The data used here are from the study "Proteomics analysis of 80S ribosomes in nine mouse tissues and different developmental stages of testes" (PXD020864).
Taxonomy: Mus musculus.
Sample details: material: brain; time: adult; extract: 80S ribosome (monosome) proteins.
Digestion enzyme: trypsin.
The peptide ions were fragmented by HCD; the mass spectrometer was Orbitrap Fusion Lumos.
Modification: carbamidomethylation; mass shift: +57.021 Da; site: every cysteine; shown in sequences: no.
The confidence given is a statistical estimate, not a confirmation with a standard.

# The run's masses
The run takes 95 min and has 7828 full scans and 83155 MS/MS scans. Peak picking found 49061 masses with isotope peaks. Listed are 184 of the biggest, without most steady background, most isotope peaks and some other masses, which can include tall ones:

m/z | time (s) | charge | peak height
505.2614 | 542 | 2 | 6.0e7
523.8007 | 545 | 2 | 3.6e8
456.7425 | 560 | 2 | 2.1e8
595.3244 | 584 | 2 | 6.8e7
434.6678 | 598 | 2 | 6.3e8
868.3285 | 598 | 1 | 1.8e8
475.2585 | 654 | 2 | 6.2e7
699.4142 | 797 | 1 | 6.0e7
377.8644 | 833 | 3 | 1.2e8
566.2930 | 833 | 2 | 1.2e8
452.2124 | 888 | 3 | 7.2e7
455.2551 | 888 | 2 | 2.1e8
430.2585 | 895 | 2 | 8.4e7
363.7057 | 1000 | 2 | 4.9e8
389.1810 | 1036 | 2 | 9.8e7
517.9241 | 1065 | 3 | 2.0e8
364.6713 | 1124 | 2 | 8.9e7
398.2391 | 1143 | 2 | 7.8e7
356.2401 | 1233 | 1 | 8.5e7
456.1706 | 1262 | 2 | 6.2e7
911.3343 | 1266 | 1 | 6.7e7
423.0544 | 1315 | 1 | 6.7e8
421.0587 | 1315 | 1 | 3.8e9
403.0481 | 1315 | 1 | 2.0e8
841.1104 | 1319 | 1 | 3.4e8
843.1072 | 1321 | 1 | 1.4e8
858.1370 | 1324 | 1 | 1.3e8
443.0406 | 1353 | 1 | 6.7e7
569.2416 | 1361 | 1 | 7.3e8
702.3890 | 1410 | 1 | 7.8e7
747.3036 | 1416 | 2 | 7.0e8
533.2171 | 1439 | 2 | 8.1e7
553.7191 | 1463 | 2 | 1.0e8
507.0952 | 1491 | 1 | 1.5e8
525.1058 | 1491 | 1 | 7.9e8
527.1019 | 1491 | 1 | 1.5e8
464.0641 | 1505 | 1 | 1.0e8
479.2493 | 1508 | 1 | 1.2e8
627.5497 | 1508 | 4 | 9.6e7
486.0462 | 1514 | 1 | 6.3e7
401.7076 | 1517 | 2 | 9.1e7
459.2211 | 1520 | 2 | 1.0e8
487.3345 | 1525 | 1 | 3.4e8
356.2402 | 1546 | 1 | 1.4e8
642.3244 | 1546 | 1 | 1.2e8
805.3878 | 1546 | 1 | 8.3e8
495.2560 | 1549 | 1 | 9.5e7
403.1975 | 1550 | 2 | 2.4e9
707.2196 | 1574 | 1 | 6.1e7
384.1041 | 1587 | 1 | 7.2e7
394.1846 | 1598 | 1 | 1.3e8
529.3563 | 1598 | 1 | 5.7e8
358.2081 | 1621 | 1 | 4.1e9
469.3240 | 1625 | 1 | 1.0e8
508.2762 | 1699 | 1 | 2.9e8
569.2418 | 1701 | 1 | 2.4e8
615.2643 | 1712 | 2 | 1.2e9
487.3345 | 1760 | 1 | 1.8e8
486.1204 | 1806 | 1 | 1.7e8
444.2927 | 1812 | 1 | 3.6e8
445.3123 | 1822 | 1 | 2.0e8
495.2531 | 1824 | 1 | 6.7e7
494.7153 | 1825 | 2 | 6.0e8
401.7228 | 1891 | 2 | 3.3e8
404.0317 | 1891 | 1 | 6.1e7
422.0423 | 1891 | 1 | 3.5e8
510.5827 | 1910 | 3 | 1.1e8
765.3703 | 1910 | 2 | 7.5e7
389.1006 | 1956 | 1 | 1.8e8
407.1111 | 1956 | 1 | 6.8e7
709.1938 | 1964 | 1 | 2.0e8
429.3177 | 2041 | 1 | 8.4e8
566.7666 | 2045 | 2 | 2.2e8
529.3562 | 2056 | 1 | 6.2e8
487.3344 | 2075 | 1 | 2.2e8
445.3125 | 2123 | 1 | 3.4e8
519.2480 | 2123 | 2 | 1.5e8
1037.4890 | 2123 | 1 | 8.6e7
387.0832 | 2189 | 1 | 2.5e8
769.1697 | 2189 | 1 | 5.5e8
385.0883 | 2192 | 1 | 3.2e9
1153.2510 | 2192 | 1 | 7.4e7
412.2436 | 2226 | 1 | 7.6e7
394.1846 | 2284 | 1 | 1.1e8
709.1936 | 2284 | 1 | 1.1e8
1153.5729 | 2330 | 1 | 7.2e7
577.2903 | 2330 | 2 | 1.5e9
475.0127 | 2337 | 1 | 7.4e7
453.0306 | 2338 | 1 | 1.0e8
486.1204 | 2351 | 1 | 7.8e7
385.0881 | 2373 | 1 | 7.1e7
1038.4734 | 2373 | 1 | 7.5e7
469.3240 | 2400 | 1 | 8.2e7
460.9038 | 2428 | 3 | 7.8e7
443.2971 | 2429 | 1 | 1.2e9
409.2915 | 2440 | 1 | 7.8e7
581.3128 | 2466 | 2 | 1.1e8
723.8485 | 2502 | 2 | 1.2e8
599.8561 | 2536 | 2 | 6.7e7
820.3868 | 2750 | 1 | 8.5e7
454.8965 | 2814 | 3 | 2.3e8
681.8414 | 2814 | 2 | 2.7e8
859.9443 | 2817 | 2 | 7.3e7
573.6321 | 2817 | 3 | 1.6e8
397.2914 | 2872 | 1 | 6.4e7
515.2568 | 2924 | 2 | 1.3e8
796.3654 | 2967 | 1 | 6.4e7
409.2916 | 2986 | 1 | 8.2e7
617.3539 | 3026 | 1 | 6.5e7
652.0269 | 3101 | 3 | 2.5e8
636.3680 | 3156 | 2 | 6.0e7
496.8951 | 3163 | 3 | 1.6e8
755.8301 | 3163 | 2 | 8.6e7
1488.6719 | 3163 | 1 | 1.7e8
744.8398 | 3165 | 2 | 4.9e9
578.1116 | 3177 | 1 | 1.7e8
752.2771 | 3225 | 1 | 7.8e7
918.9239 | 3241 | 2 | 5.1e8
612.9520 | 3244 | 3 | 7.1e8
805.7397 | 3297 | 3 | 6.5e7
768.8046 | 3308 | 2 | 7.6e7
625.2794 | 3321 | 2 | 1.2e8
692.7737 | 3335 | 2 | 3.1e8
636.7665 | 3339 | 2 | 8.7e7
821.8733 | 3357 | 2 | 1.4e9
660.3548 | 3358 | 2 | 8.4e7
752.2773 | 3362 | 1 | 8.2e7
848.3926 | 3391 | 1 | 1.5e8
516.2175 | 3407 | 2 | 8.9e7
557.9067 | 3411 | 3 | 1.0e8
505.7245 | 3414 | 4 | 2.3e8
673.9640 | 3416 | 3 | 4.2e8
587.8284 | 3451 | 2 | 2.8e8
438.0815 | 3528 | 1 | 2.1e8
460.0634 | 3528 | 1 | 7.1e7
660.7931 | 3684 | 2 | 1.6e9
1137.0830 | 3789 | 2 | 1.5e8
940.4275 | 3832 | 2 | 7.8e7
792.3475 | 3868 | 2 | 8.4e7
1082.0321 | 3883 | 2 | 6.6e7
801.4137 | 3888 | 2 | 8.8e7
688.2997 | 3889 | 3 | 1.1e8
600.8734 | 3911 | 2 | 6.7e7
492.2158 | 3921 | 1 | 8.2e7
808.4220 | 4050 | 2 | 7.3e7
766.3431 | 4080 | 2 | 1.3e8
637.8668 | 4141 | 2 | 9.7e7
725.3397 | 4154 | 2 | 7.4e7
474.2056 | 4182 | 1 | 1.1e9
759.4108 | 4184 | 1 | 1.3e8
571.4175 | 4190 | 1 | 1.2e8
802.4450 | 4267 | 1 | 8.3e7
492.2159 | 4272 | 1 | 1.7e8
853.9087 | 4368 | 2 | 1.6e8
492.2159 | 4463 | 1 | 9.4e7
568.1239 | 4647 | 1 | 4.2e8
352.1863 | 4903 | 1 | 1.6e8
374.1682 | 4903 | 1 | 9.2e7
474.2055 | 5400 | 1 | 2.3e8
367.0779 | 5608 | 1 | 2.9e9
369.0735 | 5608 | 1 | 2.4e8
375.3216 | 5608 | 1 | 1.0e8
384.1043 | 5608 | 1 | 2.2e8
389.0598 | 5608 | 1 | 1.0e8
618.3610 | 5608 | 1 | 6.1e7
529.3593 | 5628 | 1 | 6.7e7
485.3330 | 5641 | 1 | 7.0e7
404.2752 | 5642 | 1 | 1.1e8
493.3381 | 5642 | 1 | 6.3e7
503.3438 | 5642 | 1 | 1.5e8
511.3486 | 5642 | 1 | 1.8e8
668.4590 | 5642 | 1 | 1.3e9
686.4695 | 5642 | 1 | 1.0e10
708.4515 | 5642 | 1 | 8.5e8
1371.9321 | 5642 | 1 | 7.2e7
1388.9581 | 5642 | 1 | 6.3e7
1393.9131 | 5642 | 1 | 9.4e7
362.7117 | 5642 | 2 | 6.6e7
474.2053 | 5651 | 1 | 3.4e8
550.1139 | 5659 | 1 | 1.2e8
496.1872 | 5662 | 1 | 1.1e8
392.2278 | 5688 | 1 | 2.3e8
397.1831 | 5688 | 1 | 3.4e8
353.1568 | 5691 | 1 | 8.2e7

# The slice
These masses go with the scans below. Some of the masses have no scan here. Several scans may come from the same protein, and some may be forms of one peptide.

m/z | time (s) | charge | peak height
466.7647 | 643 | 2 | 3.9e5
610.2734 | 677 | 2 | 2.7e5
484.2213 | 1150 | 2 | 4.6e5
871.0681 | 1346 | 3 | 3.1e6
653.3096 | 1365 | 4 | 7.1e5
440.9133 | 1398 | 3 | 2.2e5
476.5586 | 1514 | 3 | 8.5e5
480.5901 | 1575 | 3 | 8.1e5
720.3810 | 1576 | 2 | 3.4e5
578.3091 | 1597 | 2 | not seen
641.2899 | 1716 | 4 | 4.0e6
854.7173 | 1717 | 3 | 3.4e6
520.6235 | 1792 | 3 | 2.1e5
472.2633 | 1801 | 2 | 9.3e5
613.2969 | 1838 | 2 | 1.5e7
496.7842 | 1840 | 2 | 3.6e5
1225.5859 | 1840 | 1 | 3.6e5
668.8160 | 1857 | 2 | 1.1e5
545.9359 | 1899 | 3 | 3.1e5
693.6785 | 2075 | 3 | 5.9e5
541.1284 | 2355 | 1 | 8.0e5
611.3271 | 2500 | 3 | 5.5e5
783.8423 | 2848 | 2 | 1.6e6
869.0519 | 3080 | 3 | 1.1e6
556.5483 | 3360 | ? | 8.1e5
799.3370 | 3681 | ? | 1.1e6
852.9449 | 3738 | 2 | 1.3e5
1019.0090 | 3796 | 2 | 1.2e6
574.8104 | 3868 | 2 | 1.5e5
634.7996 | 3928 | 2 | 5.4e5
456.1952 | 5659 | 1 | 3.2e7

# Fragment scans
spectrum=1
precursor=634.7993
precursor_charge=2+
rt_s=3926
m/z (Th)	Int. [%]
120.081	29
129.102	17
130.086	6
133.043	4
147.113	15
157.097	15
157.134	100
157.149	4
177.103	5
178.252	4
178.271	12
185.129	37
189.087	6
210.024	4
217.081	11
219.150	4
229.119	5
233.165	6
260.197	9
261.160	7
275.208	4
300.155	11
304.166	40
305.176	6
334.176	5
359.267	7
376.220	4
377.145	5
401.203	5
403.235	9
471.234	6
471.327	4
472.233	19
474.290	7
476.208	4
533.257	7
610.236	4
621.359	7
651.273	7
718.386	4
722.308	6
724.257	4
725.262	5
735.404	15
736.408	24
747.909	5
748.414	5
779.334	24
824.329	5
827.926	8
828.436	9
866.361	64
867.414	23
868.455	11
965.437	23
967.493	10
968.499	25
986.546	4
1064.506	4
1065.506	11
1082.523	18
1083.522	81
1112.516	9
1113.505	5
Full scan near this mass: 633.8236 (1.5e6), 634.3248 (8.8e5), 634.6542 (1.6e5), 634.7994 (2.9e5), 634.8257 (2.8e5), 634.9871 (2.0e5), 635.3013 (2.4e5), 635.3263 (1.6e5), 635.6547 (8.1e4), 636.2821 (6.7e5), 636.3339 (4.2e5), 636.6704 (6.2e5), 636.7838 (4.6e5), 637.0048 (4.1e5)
Sequence: [+43.0058]-LFVSGACDASAK
Reliability: 85%
From: Guanine nucleotide-binding protein G(I)/G(S)/G(T) subunit beta-1 (Gnb1, P62874)
What each peak is: y1 at 147.113, y4 at 376.220, y6 at 651.273, y7 at 722.308, y8 at 779.334, y9 at 866.361, y10 at 965.437, y11 at 1112.516, b1 at 157.097, b2 at 304.166, b3 at 403.235, y1-NH3 at 130.086, a1 at 129.102, FVS internal at 334.176, imm. F at 120.081, imm. C(cam) at 133.043

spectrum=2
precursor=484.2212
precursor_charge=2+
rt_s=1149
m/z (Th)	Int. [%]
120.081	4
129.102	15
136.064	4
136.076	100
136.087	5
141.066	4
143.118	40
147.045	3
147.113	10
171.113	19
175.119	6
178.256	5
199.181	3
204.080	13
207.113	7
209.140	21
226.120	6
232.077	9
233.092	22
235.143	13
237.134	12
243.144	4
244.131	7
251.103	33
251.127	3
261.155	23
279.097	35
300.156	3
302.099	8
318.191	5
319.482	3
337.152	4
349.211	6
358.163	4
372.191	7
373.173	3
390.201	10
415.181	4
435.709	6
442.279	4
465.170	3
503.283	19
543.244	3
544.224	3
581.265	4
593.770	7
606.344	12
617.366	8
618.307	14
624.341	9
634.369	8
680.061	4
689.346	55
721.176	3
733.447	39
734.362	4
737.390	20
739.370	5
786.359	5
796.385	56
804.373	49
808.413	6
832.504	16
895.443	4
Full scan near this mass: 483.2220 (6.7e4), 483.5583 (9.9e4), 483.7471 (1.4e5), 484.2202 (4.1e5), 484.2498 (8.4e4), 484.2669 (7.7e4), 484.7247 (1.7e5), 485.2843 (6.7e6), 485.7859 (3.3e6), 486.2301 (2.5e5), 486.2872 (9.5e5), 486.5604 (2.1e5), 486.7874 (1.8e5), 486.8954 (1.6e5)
Sequence: YDADLENK
Reliability: 99%
From: Transgelin-3 (Tagln3, Q9R1Q8)
What each peak is: y1 at 147.113, y2 at 261.155, y3 at 390.201, y4 at 503.283, y5 at 618.307, y6 at 689.346, y7 at 804.373, b2 at 279.097, y1-H2O at 129.102, y2-NH3 at 244.131, y3-H2O at 372.191, y3-NH3 at 373.173, y4-H2O++ at 243.144, y7-H2O at 786.359, a2 at 251.103, ADL internal at 300.156, DAD internal at 302.099, DLE internal at 358.163, DADL internal at 415.181, imm. Y at 136.076

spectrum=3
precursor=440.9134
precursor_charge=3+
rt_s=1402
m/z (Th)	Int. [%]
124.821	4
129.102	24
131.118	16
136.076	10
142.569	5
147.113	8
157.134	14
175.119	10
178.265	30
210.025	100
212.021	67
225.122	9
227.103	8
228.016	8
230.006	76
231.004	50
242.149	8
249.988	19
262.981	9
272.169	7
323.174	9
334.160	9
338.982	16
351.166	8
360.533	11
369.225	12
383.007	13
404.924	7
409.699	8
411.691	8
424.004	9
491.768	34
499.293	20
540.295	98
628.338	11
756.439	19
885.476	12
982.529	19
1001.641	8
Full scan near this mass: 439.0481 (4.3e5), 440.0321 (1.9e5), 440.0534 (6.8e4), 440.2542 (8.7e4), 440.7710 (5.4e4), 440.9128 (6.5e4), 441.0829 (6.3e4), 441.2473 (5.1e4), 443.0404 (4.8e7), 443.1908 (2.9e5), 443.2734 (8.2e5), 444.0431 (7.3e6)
Sequence: IQPPEKEGGLPR
Reliability: 99%
From: Plasma membrane calcium-transporting ATPase 4 (Atp2b4, Q6Q477)
What each peak is: y1 at 175.119, y2 at 272.169, y5 at 499.293, y6 at 628.338, y7 at 756.439, y8 at 885.476, y9 at 982.529, y9++ at 491.768, y10++ at 540.295, y10+++ at 360.533, b2 at 242.149, b2-NH3 at 225.122

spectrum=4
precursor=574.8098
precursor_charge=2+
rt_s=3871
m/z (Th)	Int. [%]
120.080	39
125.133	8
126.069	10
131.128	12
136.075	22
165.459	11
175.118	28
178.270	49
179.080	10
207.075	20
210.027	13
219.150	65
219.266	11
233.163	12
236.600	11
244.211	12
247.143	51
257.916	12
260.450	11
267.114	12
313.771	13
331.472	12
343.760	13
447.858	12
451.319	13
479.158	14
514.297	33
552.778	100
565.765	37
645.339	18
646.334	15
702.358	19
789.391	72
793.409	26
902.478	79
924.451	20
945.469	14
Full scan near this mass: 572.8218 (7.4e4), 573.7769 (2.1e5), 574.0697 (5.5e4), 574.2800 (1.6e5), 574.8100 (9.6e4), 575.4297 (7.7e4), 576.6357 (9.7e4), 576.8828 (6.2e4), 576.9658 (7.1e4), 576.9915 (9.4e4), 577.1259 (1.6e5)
Sequence: VFLSGMPELR
Reliability: 99%
From: AP-1 complex subunit mu-1 (Ap1m1, P35585) (or a close relative)
What each peak is: y1 at 175.118, y4 at 514.297, y5 at 645.339, y6 at 702.358, y7 at 789.391, y8 at 902.478, b2 at 247.143, a2 at 219.150, imm. F at 120.080

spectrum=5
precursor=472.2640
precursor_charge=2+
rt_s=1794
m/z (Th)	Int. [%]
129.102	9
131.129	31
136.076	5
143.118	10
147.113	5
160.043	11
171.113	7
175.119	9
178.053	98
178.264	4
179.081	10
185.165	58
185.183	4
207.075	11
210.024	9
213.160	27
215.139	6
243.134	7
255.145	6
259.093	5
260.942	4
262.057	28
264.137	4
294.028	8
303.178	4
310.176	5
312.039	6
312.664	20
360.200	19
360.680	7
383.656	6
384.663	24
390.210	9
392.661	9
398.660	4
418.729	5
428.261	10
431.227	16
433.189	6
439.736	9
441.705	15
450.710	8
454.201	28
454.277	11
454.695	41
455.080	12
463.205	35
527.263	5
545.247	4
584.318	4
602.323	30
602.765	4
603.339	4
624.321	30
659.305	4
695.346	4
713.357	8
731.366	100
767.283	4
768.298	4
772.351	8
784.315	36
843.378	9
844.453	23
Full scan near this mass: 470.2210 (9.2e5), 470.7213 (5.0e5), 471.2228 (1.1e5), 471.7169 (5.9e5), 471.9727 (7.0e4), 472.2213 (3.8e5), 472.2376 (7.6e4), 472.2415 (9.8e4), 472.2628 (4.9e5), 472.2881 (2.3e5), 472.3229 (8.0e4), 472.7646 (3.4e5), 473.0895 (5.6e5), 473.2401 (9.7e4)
Sequence: VLEELGQR
Reliability: 99%
From: Heat shock protein 105 kDa (Hsph1, Q61699)
What each peak is: y1 at 175.119, y2 at 303.178, y3 at 360.200, y5 at 602.323, y6 at 731.366, y7 at 844.453, b2 at 213.160, y6-H2O at 713.357, a2 at 185.165

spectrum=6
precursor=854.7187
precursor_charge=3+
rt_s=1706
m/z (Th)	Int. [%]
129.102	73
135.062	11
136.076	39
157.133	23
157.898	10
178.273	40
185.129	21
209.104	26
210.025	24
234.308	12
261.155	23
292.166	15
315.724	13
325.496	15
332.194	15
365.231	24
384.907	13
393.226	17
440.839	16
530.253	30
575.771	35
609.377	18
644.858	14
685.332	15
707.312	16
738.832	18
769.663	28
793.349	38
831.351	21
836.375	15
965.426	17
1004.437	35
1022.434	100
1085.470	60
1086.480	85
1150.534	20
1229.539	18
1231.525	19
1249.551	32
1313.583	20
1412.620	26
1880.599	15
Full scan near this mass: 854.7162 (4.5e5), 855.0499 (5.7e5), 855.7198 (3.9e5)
Sequence: AIAHYEQSADYYKGEESNSSANK
Reliability: 99%
From: Alpha-soluble NSF attachment protein (Napa, Q9DB05) (or a close relative)
What each peak is: y2 at 261.155, y3 at 332.194, y8 at 836.375, y9 at 965.426, y10 at 1022.434, y11 at 1150.534, y11++ at 575.771, y12 at 1313.583, y13++ at 738.832, y19++ at 1085.470, y20+++ at 769.663, y21+++ at 793.349, b2 at 185.129, b4 at 393.226, b6 at 685.332, b10 at 1086.480, b11 at 1249.551, b12 at 1412.620, y1-H2O at 129.102, y10-H2O at 1004.437, b11-H2O at 1231.525, a2 at 157.133, a4 at 365.231, AH internal at 209.104, YK internal at 292.166, imm. Y at 136.076

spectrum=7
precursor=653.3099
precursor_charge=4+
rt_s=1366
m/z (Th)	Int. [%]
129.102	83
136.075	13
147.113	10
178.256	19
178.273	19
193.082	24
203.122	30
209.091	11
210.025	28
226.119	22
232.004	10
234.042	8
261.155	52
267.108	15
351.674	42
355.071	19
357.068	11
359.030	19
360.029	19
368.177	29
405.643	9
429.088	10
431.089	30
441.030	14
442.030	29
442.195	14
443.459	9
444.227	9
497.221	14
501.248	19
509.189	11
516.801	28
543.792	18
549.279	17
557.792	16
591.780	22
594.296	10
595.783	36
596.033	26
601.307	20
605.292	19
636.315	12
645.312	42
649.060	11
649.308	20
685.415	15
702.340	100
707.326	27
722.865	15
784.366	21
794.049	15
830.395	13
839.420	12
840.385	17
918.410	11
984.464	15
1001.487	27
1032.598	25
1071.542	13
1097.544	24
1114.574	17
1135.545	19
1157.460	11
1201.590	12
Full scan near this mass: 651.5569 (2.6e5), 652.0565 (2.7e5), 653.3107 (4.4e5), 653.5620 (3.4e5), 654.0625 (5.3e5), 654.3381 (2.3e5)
Sequence: MVHETSYSAQFKGEANKPSAADNK
Reliability: 90%
From: Microtubule-associated protein 6 (Map6, Q7TSJ2)
What each peak is: y1 at 147.113, y2 at 261.155, y6 at 605.292, y7 at 702.340, y7++ at 351.674, y12 at 1201.590, y22+++ at 794.049, y22++++ at 595.783, b3 at 368.177, b4 at 497.221, y1-H2O at 129.102, a2 at 203.122, p-NH3++++ at 649.060, PSAAD internal at 442.195, imm. Y at 136.075, y22++++ 13C at 596.033, p-NH3++++ 13C at 649.308

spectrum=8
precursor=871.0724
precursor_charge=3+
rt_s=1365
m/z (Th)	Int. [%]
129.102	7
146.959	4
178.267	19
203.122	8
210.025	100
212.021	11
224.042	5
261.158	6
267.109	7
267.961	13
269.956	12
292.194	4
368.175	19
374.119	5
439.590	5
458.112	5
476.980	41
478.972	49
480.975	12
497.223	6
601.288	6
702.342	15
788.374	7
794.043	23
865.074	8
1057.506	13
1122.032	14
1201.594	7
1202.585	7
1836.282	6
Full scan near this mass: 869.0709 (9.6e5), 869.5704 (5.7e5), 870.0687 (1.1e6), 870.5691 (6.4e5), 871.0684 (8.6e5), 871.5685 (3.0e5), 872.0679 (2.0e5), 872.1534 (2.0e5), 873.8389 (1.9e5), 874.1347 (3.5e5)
Sequence: MVHETSYSAQFKGEANKPSAADNK picked at isotope +1
Reliability: 55%
From: Microtubule-associated protein 6 (Map6, Q7TSJ2), if the peptide is right
What each peak is: y2 at 261.158, y7 at 702.342, y12 at 1201.594, y12++ at 601.288, y20++ at 1057.506, y21++ at 1122.032, y22+++ at 794.043, b3 at 368.175, b4 at 497.223, y1-H2O at 129.102, a2 at 203.122, p-NH3+++ at 865.074

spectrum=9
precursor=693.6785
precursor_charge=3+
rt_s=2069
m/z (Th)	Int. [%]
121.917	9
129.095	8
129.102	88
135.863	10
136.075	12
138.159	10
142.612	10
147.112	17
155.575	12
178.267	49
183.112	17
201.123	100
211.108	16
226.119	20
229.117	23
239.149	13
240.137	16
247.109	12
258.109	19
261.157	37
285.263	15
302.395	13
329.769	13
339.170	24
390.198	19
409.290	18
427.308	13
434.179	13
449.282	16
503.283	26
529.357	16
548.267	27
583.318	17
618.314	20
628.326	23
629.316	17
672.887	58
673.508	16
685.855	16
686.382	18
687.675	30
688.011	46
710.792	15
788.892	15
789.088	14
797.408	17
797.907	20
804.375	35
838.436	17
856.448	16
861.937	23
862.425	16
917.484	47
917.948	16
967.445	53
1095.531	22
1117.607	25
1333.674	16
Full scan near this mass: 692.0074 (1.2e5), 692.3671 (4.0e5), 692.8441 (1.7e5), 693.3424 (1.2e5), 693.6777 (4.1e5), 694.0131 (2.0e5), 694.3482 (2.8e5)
Against scan 2, the neutral mass is about 1111.59 Da heavier. Shared peaks include scan 2's y1, y2, y3, y4, y5 and y7.
Sequence: EVQEKIEQKYDADLENK
Reliability: 99%
From: Transgelin-3 (Tagln3, Q9R1Q8)
What each peak is: y1 at 147.112, y2 at 261.157, y3 at 390.198, y4 at 503.283, y5 at 618.314, y7 at 804.375, y8 at 967.445, y9 at 1095.531, y9++ at 548.267, y13++ at 797.408, y14++ at 861.937, b2 at 229.117, b7 at 856.448, b13++ at 788.892, y1-H2O at 129.102, b2-H2O at 211.108, b3-H2O at 339.170, b7-H2O at 838.436, b10-H2O++ at 629.316, a2 at 201.123, p-H2O+++ at 687.675, p-NH3+++ at 688.011, QE internal at 258.109, imm. Y at 136.075, y13++ 13C at 797.907

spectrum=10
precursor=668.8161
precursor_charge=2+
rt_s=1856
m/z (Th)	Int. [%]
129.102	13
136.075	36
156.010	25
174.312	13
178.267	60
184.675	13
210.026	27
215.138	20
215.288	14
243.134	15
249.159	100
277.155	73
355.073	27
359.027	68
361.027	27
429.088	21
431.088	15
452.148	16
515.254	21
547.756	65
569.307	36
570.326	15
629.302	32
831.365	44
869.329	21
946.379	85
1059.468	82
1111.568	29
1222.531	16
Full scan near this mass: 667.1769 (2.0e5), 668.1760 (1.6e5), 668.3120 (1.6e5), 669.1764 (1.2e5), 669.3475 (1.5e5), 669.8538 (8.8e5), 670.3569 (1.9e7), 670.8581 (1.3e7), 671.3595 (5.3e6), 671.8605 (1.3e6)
Sequence: not identified

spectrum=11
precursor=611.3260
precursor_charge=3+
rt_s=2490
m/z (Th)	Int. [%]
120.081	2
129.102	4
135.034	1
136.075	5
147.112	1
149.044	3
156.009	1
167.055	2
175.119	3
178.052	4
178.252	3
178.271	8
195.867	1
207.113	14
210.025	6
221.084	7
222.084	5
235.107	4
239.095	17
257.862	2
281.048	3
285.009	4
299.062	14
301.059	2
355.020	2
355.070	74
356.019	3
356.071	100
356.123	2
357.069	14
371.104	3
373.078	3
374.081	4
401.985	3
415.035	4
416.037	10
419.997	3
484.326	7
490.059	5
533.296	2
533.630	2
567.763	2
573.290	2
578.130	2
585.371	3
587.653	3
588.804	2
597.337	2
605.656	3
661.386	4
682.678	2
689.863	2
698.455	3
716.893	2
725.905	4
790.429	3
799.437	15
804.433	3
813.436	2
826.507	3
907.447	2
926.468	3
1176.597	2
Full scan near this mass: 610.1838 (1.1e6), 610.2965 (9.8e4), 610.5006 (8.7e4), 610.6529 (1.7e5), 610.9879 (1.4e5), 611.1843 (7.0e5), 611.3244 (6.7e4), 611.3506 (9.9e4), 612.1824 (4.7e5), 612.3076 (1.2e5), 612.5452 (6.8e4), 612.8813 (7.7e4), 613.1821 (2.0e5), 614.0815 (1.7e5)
Sequence: AYFEKTHEQLTPLVR
Reliability: 99%
From: Apolipoprotein A-II (Apoa2, P09813)
What each peak is: y1 at 175.119, y4 at 484.326, y5 at 585.371, y6 at 698.455, y7 at 826.507, y10++ at 597.337, y11++ at 661.386, y12++ at 725.905, y13++ at 799.437, y13+++ at 533.296, y14+++ at 587.653, b2 at 235.107, b9++ at 567.763, y12-H2O++ at 716.893, y13-H2O++ at 790.429, a2 at 207.113, p-NH3+++ at 605.656, imm. F at 120.081, imm. Y at 136.075, y13+++ 13C at 533.630

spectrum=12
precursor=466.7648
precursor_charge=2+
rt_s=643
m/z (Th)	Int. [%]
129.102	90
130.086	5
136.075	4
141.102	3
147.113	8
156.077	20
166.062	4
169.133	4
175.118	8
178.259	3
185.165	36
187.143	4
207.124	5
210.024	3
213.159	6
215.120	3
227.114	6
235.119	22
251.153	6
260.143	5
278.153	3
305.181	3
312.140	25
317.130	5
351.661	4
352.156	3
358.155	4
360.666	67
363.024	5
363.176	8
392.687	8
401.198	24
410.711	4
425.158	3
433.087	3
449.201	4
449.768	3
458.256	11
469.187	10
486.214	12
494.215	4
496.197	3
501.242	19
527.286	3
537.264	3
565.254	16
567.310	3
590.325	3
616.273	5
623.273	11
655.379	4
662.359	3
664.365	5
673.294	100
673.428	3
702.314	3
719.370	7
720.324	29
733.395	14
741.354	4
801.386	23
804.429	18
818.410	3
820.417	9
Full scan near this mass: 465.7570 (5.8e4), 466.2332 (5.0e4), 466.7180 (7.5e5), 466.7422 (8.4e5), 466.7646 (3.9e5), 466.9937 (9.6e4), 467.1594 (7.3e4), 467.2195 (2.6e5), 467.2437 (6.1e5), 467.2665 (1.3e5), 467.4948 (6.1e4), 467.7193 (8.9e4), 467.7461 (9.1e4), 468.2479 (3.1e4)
Sequence: KAAALEAMK
Reliability: 90%
From: Stress-induced-phosphoprotein 1 (Stip1, Q60864)
What each peak is: y1 at 147.113, y2 at 278.153, y6 at 662.359, y7 at 733.395, y8 at 804.429, b7 at 655.379, y1-H2O at 129.102, y1-NH3 at 130.086, y2-H2O at 260.143, b6-NH3 at 567.310, p-NH3++ at 458.256

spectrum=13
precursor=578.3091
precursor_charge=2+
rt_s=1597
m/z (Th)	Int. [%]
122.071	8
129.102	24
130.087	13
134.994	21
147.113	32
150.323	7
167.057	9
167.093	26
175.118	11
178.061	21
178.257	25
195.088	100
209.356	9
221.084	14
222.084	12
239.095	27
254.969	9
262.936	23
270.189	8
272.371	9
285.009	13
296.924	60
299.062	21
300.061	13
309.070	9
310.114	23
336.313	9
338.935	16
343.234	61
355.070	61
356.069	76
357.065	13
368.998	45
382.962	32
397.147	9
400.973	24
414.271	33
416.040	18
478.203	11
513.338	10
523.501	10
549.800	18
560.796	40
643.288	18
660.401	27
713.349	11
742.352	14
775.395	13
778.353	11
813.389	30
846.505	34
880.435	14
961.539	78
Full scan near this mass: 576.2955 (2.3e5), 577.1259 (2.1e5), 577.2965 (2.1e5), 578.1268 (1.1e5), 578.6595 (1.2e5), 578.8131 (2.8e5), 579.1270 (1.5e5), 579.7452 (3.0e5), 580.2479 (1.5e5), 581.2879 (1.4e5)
Sequence: GHDSVFVAPVK
Reliability: 99%
From: Microtubule-associated protein 6 (Map6, Q7TSJ2)
What each peak is: y1 at 147.113, y3 at 343.234, y4 at 414.271, y5 at 513.338, y6 at 660.401, y8 at 846.505, y9 at 961.539, y10++ at 549.800, b2 at 195.088, b3 at 310.114, b4 at 397.147, b6 at 643.288, b7 at 742.352, b8 at 813.389, y1-H2O at 129.102, y1-NH3 at 130.087, b5-H2O at 478.203, a2 at 167.093

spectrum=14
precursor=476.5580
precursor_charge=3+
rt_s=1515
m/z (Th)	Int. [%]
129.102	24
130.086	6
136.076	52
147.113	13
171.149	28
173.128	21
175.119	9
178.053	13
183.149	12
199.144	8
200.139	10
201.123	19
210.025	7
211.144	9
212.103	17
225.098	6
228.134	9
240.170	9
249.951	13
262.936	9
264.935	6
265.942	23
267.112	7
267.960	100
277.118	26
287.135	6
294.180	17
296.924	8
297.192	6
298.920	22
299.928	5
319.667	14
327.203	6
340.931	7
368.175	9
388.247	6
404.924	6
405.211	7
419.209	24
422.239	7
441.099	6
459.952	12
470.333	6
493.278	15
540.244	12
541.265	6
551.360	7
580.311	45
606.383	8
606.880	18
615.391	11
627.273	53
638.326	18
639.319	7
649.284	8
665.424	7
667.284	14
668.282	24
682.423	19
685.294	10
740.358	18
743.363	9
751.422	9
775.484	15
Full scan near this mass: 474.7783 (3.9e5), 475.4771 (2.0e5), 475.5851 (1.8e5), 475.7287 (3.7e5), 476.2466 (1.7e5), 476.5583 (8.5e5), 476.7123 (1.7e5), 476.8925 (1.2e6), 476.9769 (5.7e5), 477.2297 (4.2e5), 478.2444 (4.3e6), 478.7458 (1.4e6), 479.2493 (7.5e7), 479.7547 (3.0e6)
Sequence: MVHETSYSAQFK
Reliability: 99%
From: Microtubule-associated protein 6 (Map6, Q7TSJ2)
What each peak is: y1 at 147.113, y2 at 294.180, y3 at 422.239, y4 at 493.278, y5 at 580.311, y6 at 743.363, b3 at 368.175, b6 at 685.294, y1-H2O at 129.102, y1-NH3 at 130.086, y3-NH3 at 405.211, b6-H2O at 667.284, SAQ internal at 287.135, imm. Y at 136.076
Probably co-isolated: GGPLSDSYR/2 at m/z 476.23, with y1 at 175.119, b3 at 212.103, y4 at 540.244, y5 at 627.273, y6 at 740.358

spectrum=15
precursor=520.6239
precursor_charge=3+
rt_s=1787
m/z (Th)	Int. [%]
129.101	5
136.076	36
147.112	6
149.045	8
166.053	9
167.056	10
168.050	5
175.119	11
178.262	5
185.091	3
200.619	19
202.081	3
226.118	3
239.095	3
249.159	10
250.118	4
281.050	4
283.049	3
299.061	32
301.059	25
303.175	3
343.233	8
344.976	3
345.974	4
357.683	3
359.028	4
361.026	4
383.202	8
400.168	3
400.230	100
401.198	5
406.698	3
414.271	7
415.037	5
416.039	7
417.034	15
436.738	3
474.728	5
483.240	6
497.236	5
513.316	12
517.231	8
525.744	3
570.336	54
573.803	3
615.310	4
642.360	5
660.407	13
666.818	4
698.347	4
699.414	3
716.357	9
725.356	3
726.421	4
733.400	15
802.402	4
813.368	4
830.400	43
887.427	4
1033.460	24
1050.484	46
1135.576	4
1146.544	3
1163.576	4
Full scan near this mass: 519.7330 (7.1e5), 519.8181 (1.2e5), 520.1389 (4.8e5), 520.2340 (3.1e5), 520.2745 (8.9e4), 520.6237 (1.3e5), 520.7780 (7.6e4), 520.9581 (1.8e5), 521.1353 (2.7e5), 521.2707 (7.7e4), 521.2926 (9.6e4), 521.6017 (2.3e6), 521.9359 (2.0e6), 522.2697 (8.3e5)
Against scan 13, this peptide measures about 404.25 Da heavier. Recurring here: scan 13's y1, y3, y4 and y6.
Sequence: YLKGHDSVFVAPVK
Reliability: 90%
From: Microtubule-associated protein 6 (Map6, Q7TSJ2)
What each peak is: y1 at 147.112, y3 at 343.233, y4 at 414.271, y6 at 660.407, y12++ at 642.360, b6++ at 357.683, b7++ at 401.198, b10++ at 573.803, y1-H2O at 129.101, a2 at 249.159, imm. Y at 136.076
Probably co-isolated: LTRDETNYGIPQR/3 at m/z 521.60, with y1 at 175.119, y2 at 303.175, y3 at 400.230, y4 at 513.316, y5 at 570.336, b5 at 615.310, b6 at 716.357, y6 at 733.400, b7 at 830.400, b9 at 1050.484

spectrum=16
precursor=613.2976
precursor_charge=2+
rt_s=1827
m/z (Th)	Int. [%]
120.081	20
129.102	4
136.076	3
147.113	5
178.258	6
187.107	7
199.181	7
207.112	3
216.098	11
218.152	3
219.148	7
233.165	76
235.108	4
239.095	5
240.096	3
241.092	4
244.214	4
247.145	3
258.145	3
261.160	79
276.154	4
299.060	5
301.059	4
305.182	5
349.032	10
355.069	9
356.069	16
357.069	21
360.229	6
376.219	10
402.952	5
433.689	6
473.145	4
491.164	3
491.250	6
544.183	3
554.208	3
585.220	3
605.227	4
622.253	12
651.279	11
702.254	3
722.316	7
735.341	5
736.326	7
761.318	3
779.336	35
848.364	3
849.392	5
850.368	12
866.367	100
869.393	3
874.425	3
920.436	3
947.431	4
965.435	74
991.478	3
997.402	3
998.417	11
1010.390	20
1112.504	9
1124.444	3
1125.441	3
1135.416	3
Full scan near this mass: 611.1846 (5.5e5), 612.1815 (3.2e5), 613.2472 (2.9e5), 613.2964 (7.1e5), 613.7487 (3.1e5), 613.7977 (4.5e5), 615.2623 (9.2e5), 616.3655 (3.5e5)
Relative to scan 1, this peptide measures about 43.00 Da lighter. The peaks in common include that scan's y1, y4, y6, y7, y8, y9, y10 and y11. Shifted by that mass: scan 1's b2 to 261.160, b3 to 360.229.
Sequence: LFVSGACDASAK
Reliability: 99%
From: Guanine nucleotide-binding protein G(I)/G(S)/G(T) subunit beta-1 (Gnb1, P62874)
What each peak is: y1 at 147.113, y2 at 218.152, y3 at 305.182, y4 at 376.219, y5 at 491.250, y6 at 651.279, y7 at 722.316, y8 at 779.336, y9 at 866.367, y9++ at 433.689, y10 at 965.435, y11 at 1112.504, b2 at 261.160, b3 at 360.229, b7 at 735.341, b8 at 850.368, y1-H2O at 129.102, y8-H2O at 761.318, y9-H2O at 848.364, y10-H2O at 947.431, a2 at 233.165, VS internal at 187.107, SGA internal at 216.098, FV-CO internal at 219.148, FV internal at 247.145, imm. F at 120.081

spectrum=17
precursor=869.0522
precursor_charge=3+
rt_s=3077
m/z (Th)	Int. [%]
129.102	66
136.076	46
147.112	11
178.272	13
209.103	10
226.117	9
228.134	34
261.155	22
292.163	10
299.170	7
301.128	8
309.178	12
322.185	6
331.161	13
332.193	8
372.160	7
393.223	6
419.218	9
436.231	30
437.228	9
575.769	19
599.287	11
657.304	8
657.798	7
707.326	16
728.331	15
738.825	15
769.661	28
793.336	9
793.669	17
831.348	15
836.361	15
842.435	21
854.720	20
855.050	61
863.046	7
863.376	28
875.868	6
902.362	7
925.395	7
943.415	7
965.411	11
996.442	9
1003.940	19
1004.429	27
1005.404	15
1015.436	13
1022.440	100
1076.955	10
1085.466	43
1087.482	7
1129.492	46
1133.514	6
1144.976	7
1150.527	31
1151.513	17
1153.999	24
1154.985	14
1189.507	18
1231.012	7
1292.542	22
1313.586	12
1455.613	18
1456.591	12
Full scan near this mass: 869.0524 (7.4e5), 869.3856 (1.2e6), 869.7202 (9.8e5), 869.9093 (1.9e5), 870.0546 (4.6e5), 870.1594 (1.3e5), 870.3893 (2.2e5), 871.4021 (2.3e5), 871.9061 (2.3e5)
Against scan 6, the neutral mass is about 43.00 Da heavier. Recurring here: scan 6's y10, y11, y11++, y12, y13++, y19++, y20+++ and y21+++. Moved by the same mass: scan 6's b2 to 228.134, b4 to 436.231, b6 to 728.331, b10 to 1129.492, b11 to 1292.542.
Sequence: [+43.0058]-AIAHYEQSADYYKGEESNSSANK
Reliability: 75%
From: Alpha-soluble NSF attachment protein (Napa, Q9DB05) (or a close relative), if the peptide is right
What each peak is: y1 at 147.112, y2 at 261.155, y3 at 332.193, y4 at 419.218, y7 at 707.326, y8 at 836.361, y9 at 965.411, y10 at 1022.440, y11 at 1150.527, y11++ at 575.769, y12 at 1313.586, y12++ at 657.304, y13++ at 738.825, y18++ at 1003.940, y19++ at 1085.466, y20++ at 1153.999, y20+++ at 769.661, y21++ at 1189.507, y21+++ at 793.336, b2 at 228.134, b3 at 299.170, b4 at 436.231, b5 at 599.287, b6 at 728.331, b8 at 943.415, b10 at 1129.492, b11 at 1292.542, b12 at 1455.613, y1-H2O at 129.102, y10-H2O at 1004.429, y10-NH3 at 1005.404, y11-NH3 at 1133.514, y19-NH3++ at 1076.955, y20-H2O++ at 1144.976, b9-H2O at 996.442, p-H2O+++ at 863.046, p-NH3+++ at 863.376, AH internal at 209.103, YK internal at 292.163, HY internal at 301.128, IAH internal at 322.185, imm. Y at 136.076, y21+++ 13C at 793.669

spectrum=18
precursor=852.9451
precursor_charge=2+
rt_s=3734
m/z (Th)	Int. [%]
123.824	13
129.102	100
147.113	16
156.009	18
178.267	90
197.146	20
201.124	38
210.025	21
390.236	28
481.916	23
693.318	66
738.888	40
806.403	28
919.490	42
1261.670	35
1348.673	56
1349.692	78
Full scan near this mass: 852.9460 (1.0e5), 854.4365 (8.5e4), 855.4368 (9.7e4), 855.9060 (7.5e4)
Sequence: DIKSDNILLGMDGSVK
Reliability: 99%
From: Serine/threonine-protein kinase PAK 1 (Pak1, O88643) (or a close relative)
What each peak is: y1 at 147.113, y4 at 390.236, y7 at 693.318, y8 at 806.403, y9 at 919.490, y12 at 1261.670, y13 at 1348.673, y14++ at 738.888, y1-H2O at 129.102, a2 at 201.124

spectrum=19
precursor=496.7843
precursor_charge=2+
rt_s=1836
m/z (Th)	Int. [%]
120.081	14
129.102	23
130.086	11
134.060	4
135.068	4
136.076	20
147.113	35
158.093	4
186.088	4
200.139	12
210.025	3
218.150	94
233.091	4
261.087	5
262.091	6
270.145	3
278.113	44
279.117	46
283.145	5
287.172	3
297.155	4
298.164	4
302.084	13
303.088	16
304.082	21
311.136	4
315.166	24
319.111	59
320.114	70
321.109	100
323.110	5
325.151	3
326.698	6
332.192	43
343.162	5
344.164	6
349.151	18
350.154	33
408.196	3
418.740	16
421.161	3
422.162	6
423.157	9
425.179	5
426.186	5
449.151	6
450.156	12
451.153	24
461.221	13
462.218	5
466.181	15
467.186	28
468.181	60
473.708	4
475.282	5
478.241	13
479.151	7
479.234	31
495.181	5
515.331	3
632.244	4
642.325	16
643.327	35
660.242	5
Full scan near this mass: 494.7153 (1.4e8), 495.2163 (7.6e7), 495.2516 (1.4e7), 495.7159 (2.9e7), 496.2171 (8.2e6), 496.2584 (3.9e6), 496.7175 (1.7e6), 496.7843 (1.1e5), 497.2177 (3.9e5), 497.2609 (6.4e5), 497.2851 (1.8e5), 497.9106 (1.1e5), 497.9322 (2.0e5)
Sequence: not identified

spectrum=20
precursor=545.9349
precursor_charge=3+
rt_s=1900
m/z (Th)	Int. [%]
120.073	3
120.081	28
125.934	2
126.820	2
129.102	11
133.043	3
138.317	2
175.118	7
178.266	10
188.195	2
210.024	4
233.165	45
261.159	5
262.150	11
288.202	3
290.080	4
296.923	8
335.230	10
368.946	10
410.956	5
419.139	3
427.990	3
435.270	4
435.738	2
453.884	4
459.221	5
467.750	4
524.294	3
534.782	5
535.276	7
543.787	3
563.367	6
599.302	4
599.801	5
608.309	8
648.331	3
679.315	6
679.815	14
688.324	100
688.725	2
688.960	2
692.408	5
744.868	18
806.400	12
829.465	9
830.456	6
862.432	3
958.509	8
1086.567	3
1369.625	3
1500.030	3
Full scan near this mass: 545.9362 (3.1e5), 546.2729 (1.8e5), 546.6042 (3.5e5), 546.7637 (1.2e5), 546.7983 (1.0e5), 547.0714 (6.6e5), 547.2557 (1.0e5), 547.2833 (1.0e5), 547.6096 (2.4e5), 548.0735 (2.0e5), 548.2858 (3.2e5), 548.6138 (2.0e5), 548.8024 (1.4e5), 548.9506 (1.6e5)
Sequence: FICEQEHEKFLR
Reliability: 99%
From: Heat shock protein 105 kDa (Hsph1, Q61699)
What each peak is: y1 at 175.118, y2 at 288.202, y3 at 435.270, y4 at 563.367, y5 at 692.408, y6 at 829.465, y7 at 958.509, y8 at 1086.567, y8++ at 543.787, y9++ at 608.309, y10++ at 688.324, y10+++ at 459.221, y11++ at 744.868, b2 at 261.159, y8-H2O++ at 534.782, y8-NH3++ at 535.276, y9-H2O++ at 599.302, y9-NH3++ at 599.801, y10-H2O++ at 679.315, y10-NH3++ at 679.815, a2 at 233.165, CE internal at 290.080, imm. F at 120.081, imm. C(cam) at 133.043

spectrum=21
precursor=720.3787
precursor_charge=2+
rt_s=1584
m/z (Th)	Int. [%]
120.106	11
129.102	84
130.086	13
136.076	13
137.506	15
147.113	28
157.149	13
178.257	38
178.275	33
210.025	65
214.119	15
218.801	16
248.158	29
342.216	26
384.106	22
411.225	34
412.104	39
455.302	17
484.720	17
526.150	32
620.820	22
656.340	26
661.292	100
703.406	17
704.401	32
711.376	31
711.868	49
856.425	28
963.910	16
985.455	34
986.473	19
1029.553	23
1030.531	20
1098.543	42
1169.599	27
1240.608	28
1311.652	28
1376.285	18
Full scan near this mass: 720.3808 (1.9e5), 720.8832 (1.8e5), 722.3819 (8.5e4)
Relative to scan 12, the neutral mass is about 507.23 Da heavier. The peaks in common include scan 12's y1. Shifted by that mass: scan 12's y6 to 1169.599 (y10 here), y7 to 1240.608 (y11 here), y8 to 1311.652 (y12 here).
Sequence: KAAALEAMKDYTK
Reliability: 99%
From: Stress-induced-phosphoprotein 1 (Stip1, Q60864)
What each peak is: y1 at 147.113, y2 at 248.158, y3 at 411.225, y7 at 856.425, y8 at 985.455, y9 at 1098.543, y10 at 1169.599, y11 at 1240.608, y11++ at 620.820, y12 at 1311.652, y12++ at 656.340, b4 at 342.216, b5 at 455.302, b10 at 1029.553, y1-H2O at 129.102, y1-NH3 at 130.086, y8-NH3++ at 484.720, p-H2O++ at 711.376, p-NH3++ at 711.868, AAA internal at 214.119, imm. Y at 136.076

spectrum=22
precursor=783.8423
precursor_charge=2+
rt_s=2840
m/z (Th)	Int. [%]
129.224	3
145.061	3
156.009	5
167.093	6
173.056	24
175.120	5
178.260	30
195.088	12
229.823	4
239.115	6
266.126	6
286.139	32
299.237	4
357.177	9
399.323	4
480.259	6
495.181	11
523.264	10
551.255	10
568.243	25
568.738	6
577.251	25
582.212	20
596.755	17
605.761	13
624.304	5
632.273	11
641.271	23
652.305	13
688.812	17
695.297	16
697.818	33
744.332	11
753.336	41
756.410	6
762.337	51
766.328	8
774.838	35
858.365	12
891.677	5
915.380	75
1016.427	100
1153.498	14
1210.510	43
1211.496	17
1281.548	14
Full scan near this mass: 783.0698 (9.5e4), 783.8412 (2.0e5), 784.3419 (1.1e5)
Sequence: [+43.0058]-ELAGHTGYLSCCR
Reliability: 90%
From: Guanine nucleotide-binding protein G(I)/G(S)/G(T) subunit beta-1 (Gnb1, P62874)
What each peak is: y1 at 175.120, y3 at 495.181, y4 at 582.212, y5 at 695.297, y6 at 858.365, y7 at 915.380, y8 at 1016.427, y9 at 1153.498, y9++ at 577.251, y10 at 1210.510, y10++ at 605.761, y11 at 1281.548, y11++ at 641.271, y12++ at 697.818, b1 at 173.056, b2 at 286.139, b3 at 357.177, b5 at 551.255, b6 at 652.305, y9-H2O++ at 568.243, y9-NH3++ at 568.738, y10-H2O++ at 596.755, y11-H2O++ at 632.273, y12-H2O++ at 688.812, a1 at 145.061, a5 at 523.264, p-H2O++ at 774.838, GH-CO internal at 167.093, GH internal at 195.088, HT internal at 239.115, AGH internal at 266.126

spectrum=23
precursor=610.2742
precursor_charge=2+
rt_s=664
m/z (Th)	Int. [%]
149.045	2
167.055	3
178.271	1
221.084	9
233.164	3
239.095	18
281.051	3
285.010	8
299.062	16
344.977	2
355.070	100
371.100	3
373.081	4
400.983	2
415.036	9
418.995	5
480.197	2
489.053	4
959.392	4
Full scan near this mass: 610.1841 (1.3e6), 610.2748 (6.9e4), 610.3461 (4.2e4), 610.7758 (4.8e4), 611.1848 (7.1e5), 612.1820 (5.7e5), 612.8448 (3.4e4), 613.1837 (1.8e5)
Sequence: FICEQEHEK
Reliability: 60%
From: Heat shock protein 105 kDa (Hsph1, Q61699), if the peptide is right
What each peak is: y7 at 959.392, y7++ at 480.197, a2 at 233.164

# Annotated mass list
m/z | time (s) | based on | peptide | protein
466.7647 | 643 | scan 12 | KAAALEAMK | Stip1
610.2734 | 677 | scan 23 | FICEQEHEK (uncertain) | Hsph1, if the peptide is right
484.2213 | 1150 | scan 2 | YDADLENK | Tagln3
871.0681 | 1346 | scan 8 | MVHETSYSAQFKGEANKPSAADNK picked at isotope +1 (uncertain) | Map6, if the peptide is right
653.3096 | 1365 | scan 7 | MVHETSYSAQFKGEANKPSAADNK | Map6
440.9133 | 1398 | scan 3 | IQPPEKEGGLPR | Atp2b4
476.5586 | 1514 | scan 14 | MVHETSYSAQFK | Map6
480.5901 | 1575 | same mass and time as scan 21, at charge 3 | KAAALEAMKDYTK | Stip1
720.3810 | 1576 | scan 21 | KAAALEAMKDYTK | Stip1
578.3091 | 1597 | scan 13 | GHDSVFVAPVK | Map6
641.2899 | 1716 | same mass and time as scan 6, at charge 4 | AIAHYEQSADYYKGEESNSSANK | Napa (or a close relative)
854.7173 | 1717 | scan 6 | AIAHYEQSADYYKGEESNSSANK | Napa (or a close relative)
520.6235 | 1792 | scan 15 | YLKGHDSVFVAPVK | Map6
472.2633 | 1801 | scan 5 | VLEELGQR | Hsph1
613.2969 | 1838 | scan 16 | LFVSGACDASAK | Gnb1
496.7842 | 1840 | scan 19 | unassigned | -
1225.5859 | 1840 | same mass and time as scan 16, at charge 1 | LFVSGACDASAK | Gnb1
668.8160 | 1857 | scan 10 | unassigned | -
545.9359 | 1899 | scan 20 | FICEQEHEKFLR | Hsph1
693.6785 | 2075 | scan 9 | EVQEKIEQKYDADLENK | Tagln3
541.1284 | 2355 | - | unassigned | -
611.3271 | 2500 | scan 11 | AYFEKTHEQLTPLVR | Apoa2
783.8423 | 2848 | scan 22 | [+43.0058]-ELAGHTGYLSCCR | Gnb1
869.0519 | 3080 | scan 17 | [+43.0058]-AIAHYEQSADYYKGEESNSSANK (uncertain) | Napa (or a close relative), if the peptide is right
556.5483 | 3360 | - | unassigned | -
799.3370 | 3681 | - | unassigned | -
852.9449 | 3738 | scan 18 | DIKSDNILLGMDGSVK | Pak1 (or a close relative)
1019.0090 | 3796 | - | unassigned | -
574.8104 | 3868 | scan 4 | VFLSGMPELR | Ap1m1 (or a close relative)
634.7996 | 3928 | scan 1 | [+43.0058]-LFVSGACDASAK | Gnb1
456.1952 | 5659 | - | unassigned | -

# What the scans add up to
- Scans 1, 16 and 22: 2 peptides of Guanine nucleotide-binding protein G(I)/G(S)/G(T) subunit beta-1 (Gnb1, P62874). These scans cover residues 138-150 and 198-209 of its 340 residues.
- Scans 2 and 9: 2 peptides of Transgelin-3 (Tagln3, Q9R1Q8). These scans cover residues 13-29 of its 199 residues.
- Scans 5 and 20: 2 peptides of Heat shock protein 105 kDa (Hsph1, Q61699). These scans cover residues 657-668 and 716-723 of its 858 residues. Scan 23 may belong here too.
- Scans 7, 13, 14 and 15: 4 peptides of Microtubule-associated protein 6 (Map6, Q7TSJ2). These scans cover residues 459-482 and 783-796 of its 906 residues. Scan 8 may belong here too.
- Scans 12 and 21: 2 peptides of Stress-induced-phosphoprotein 1 (Stip1, Q60864). These scans cover residues 434-446 of its 543 residues.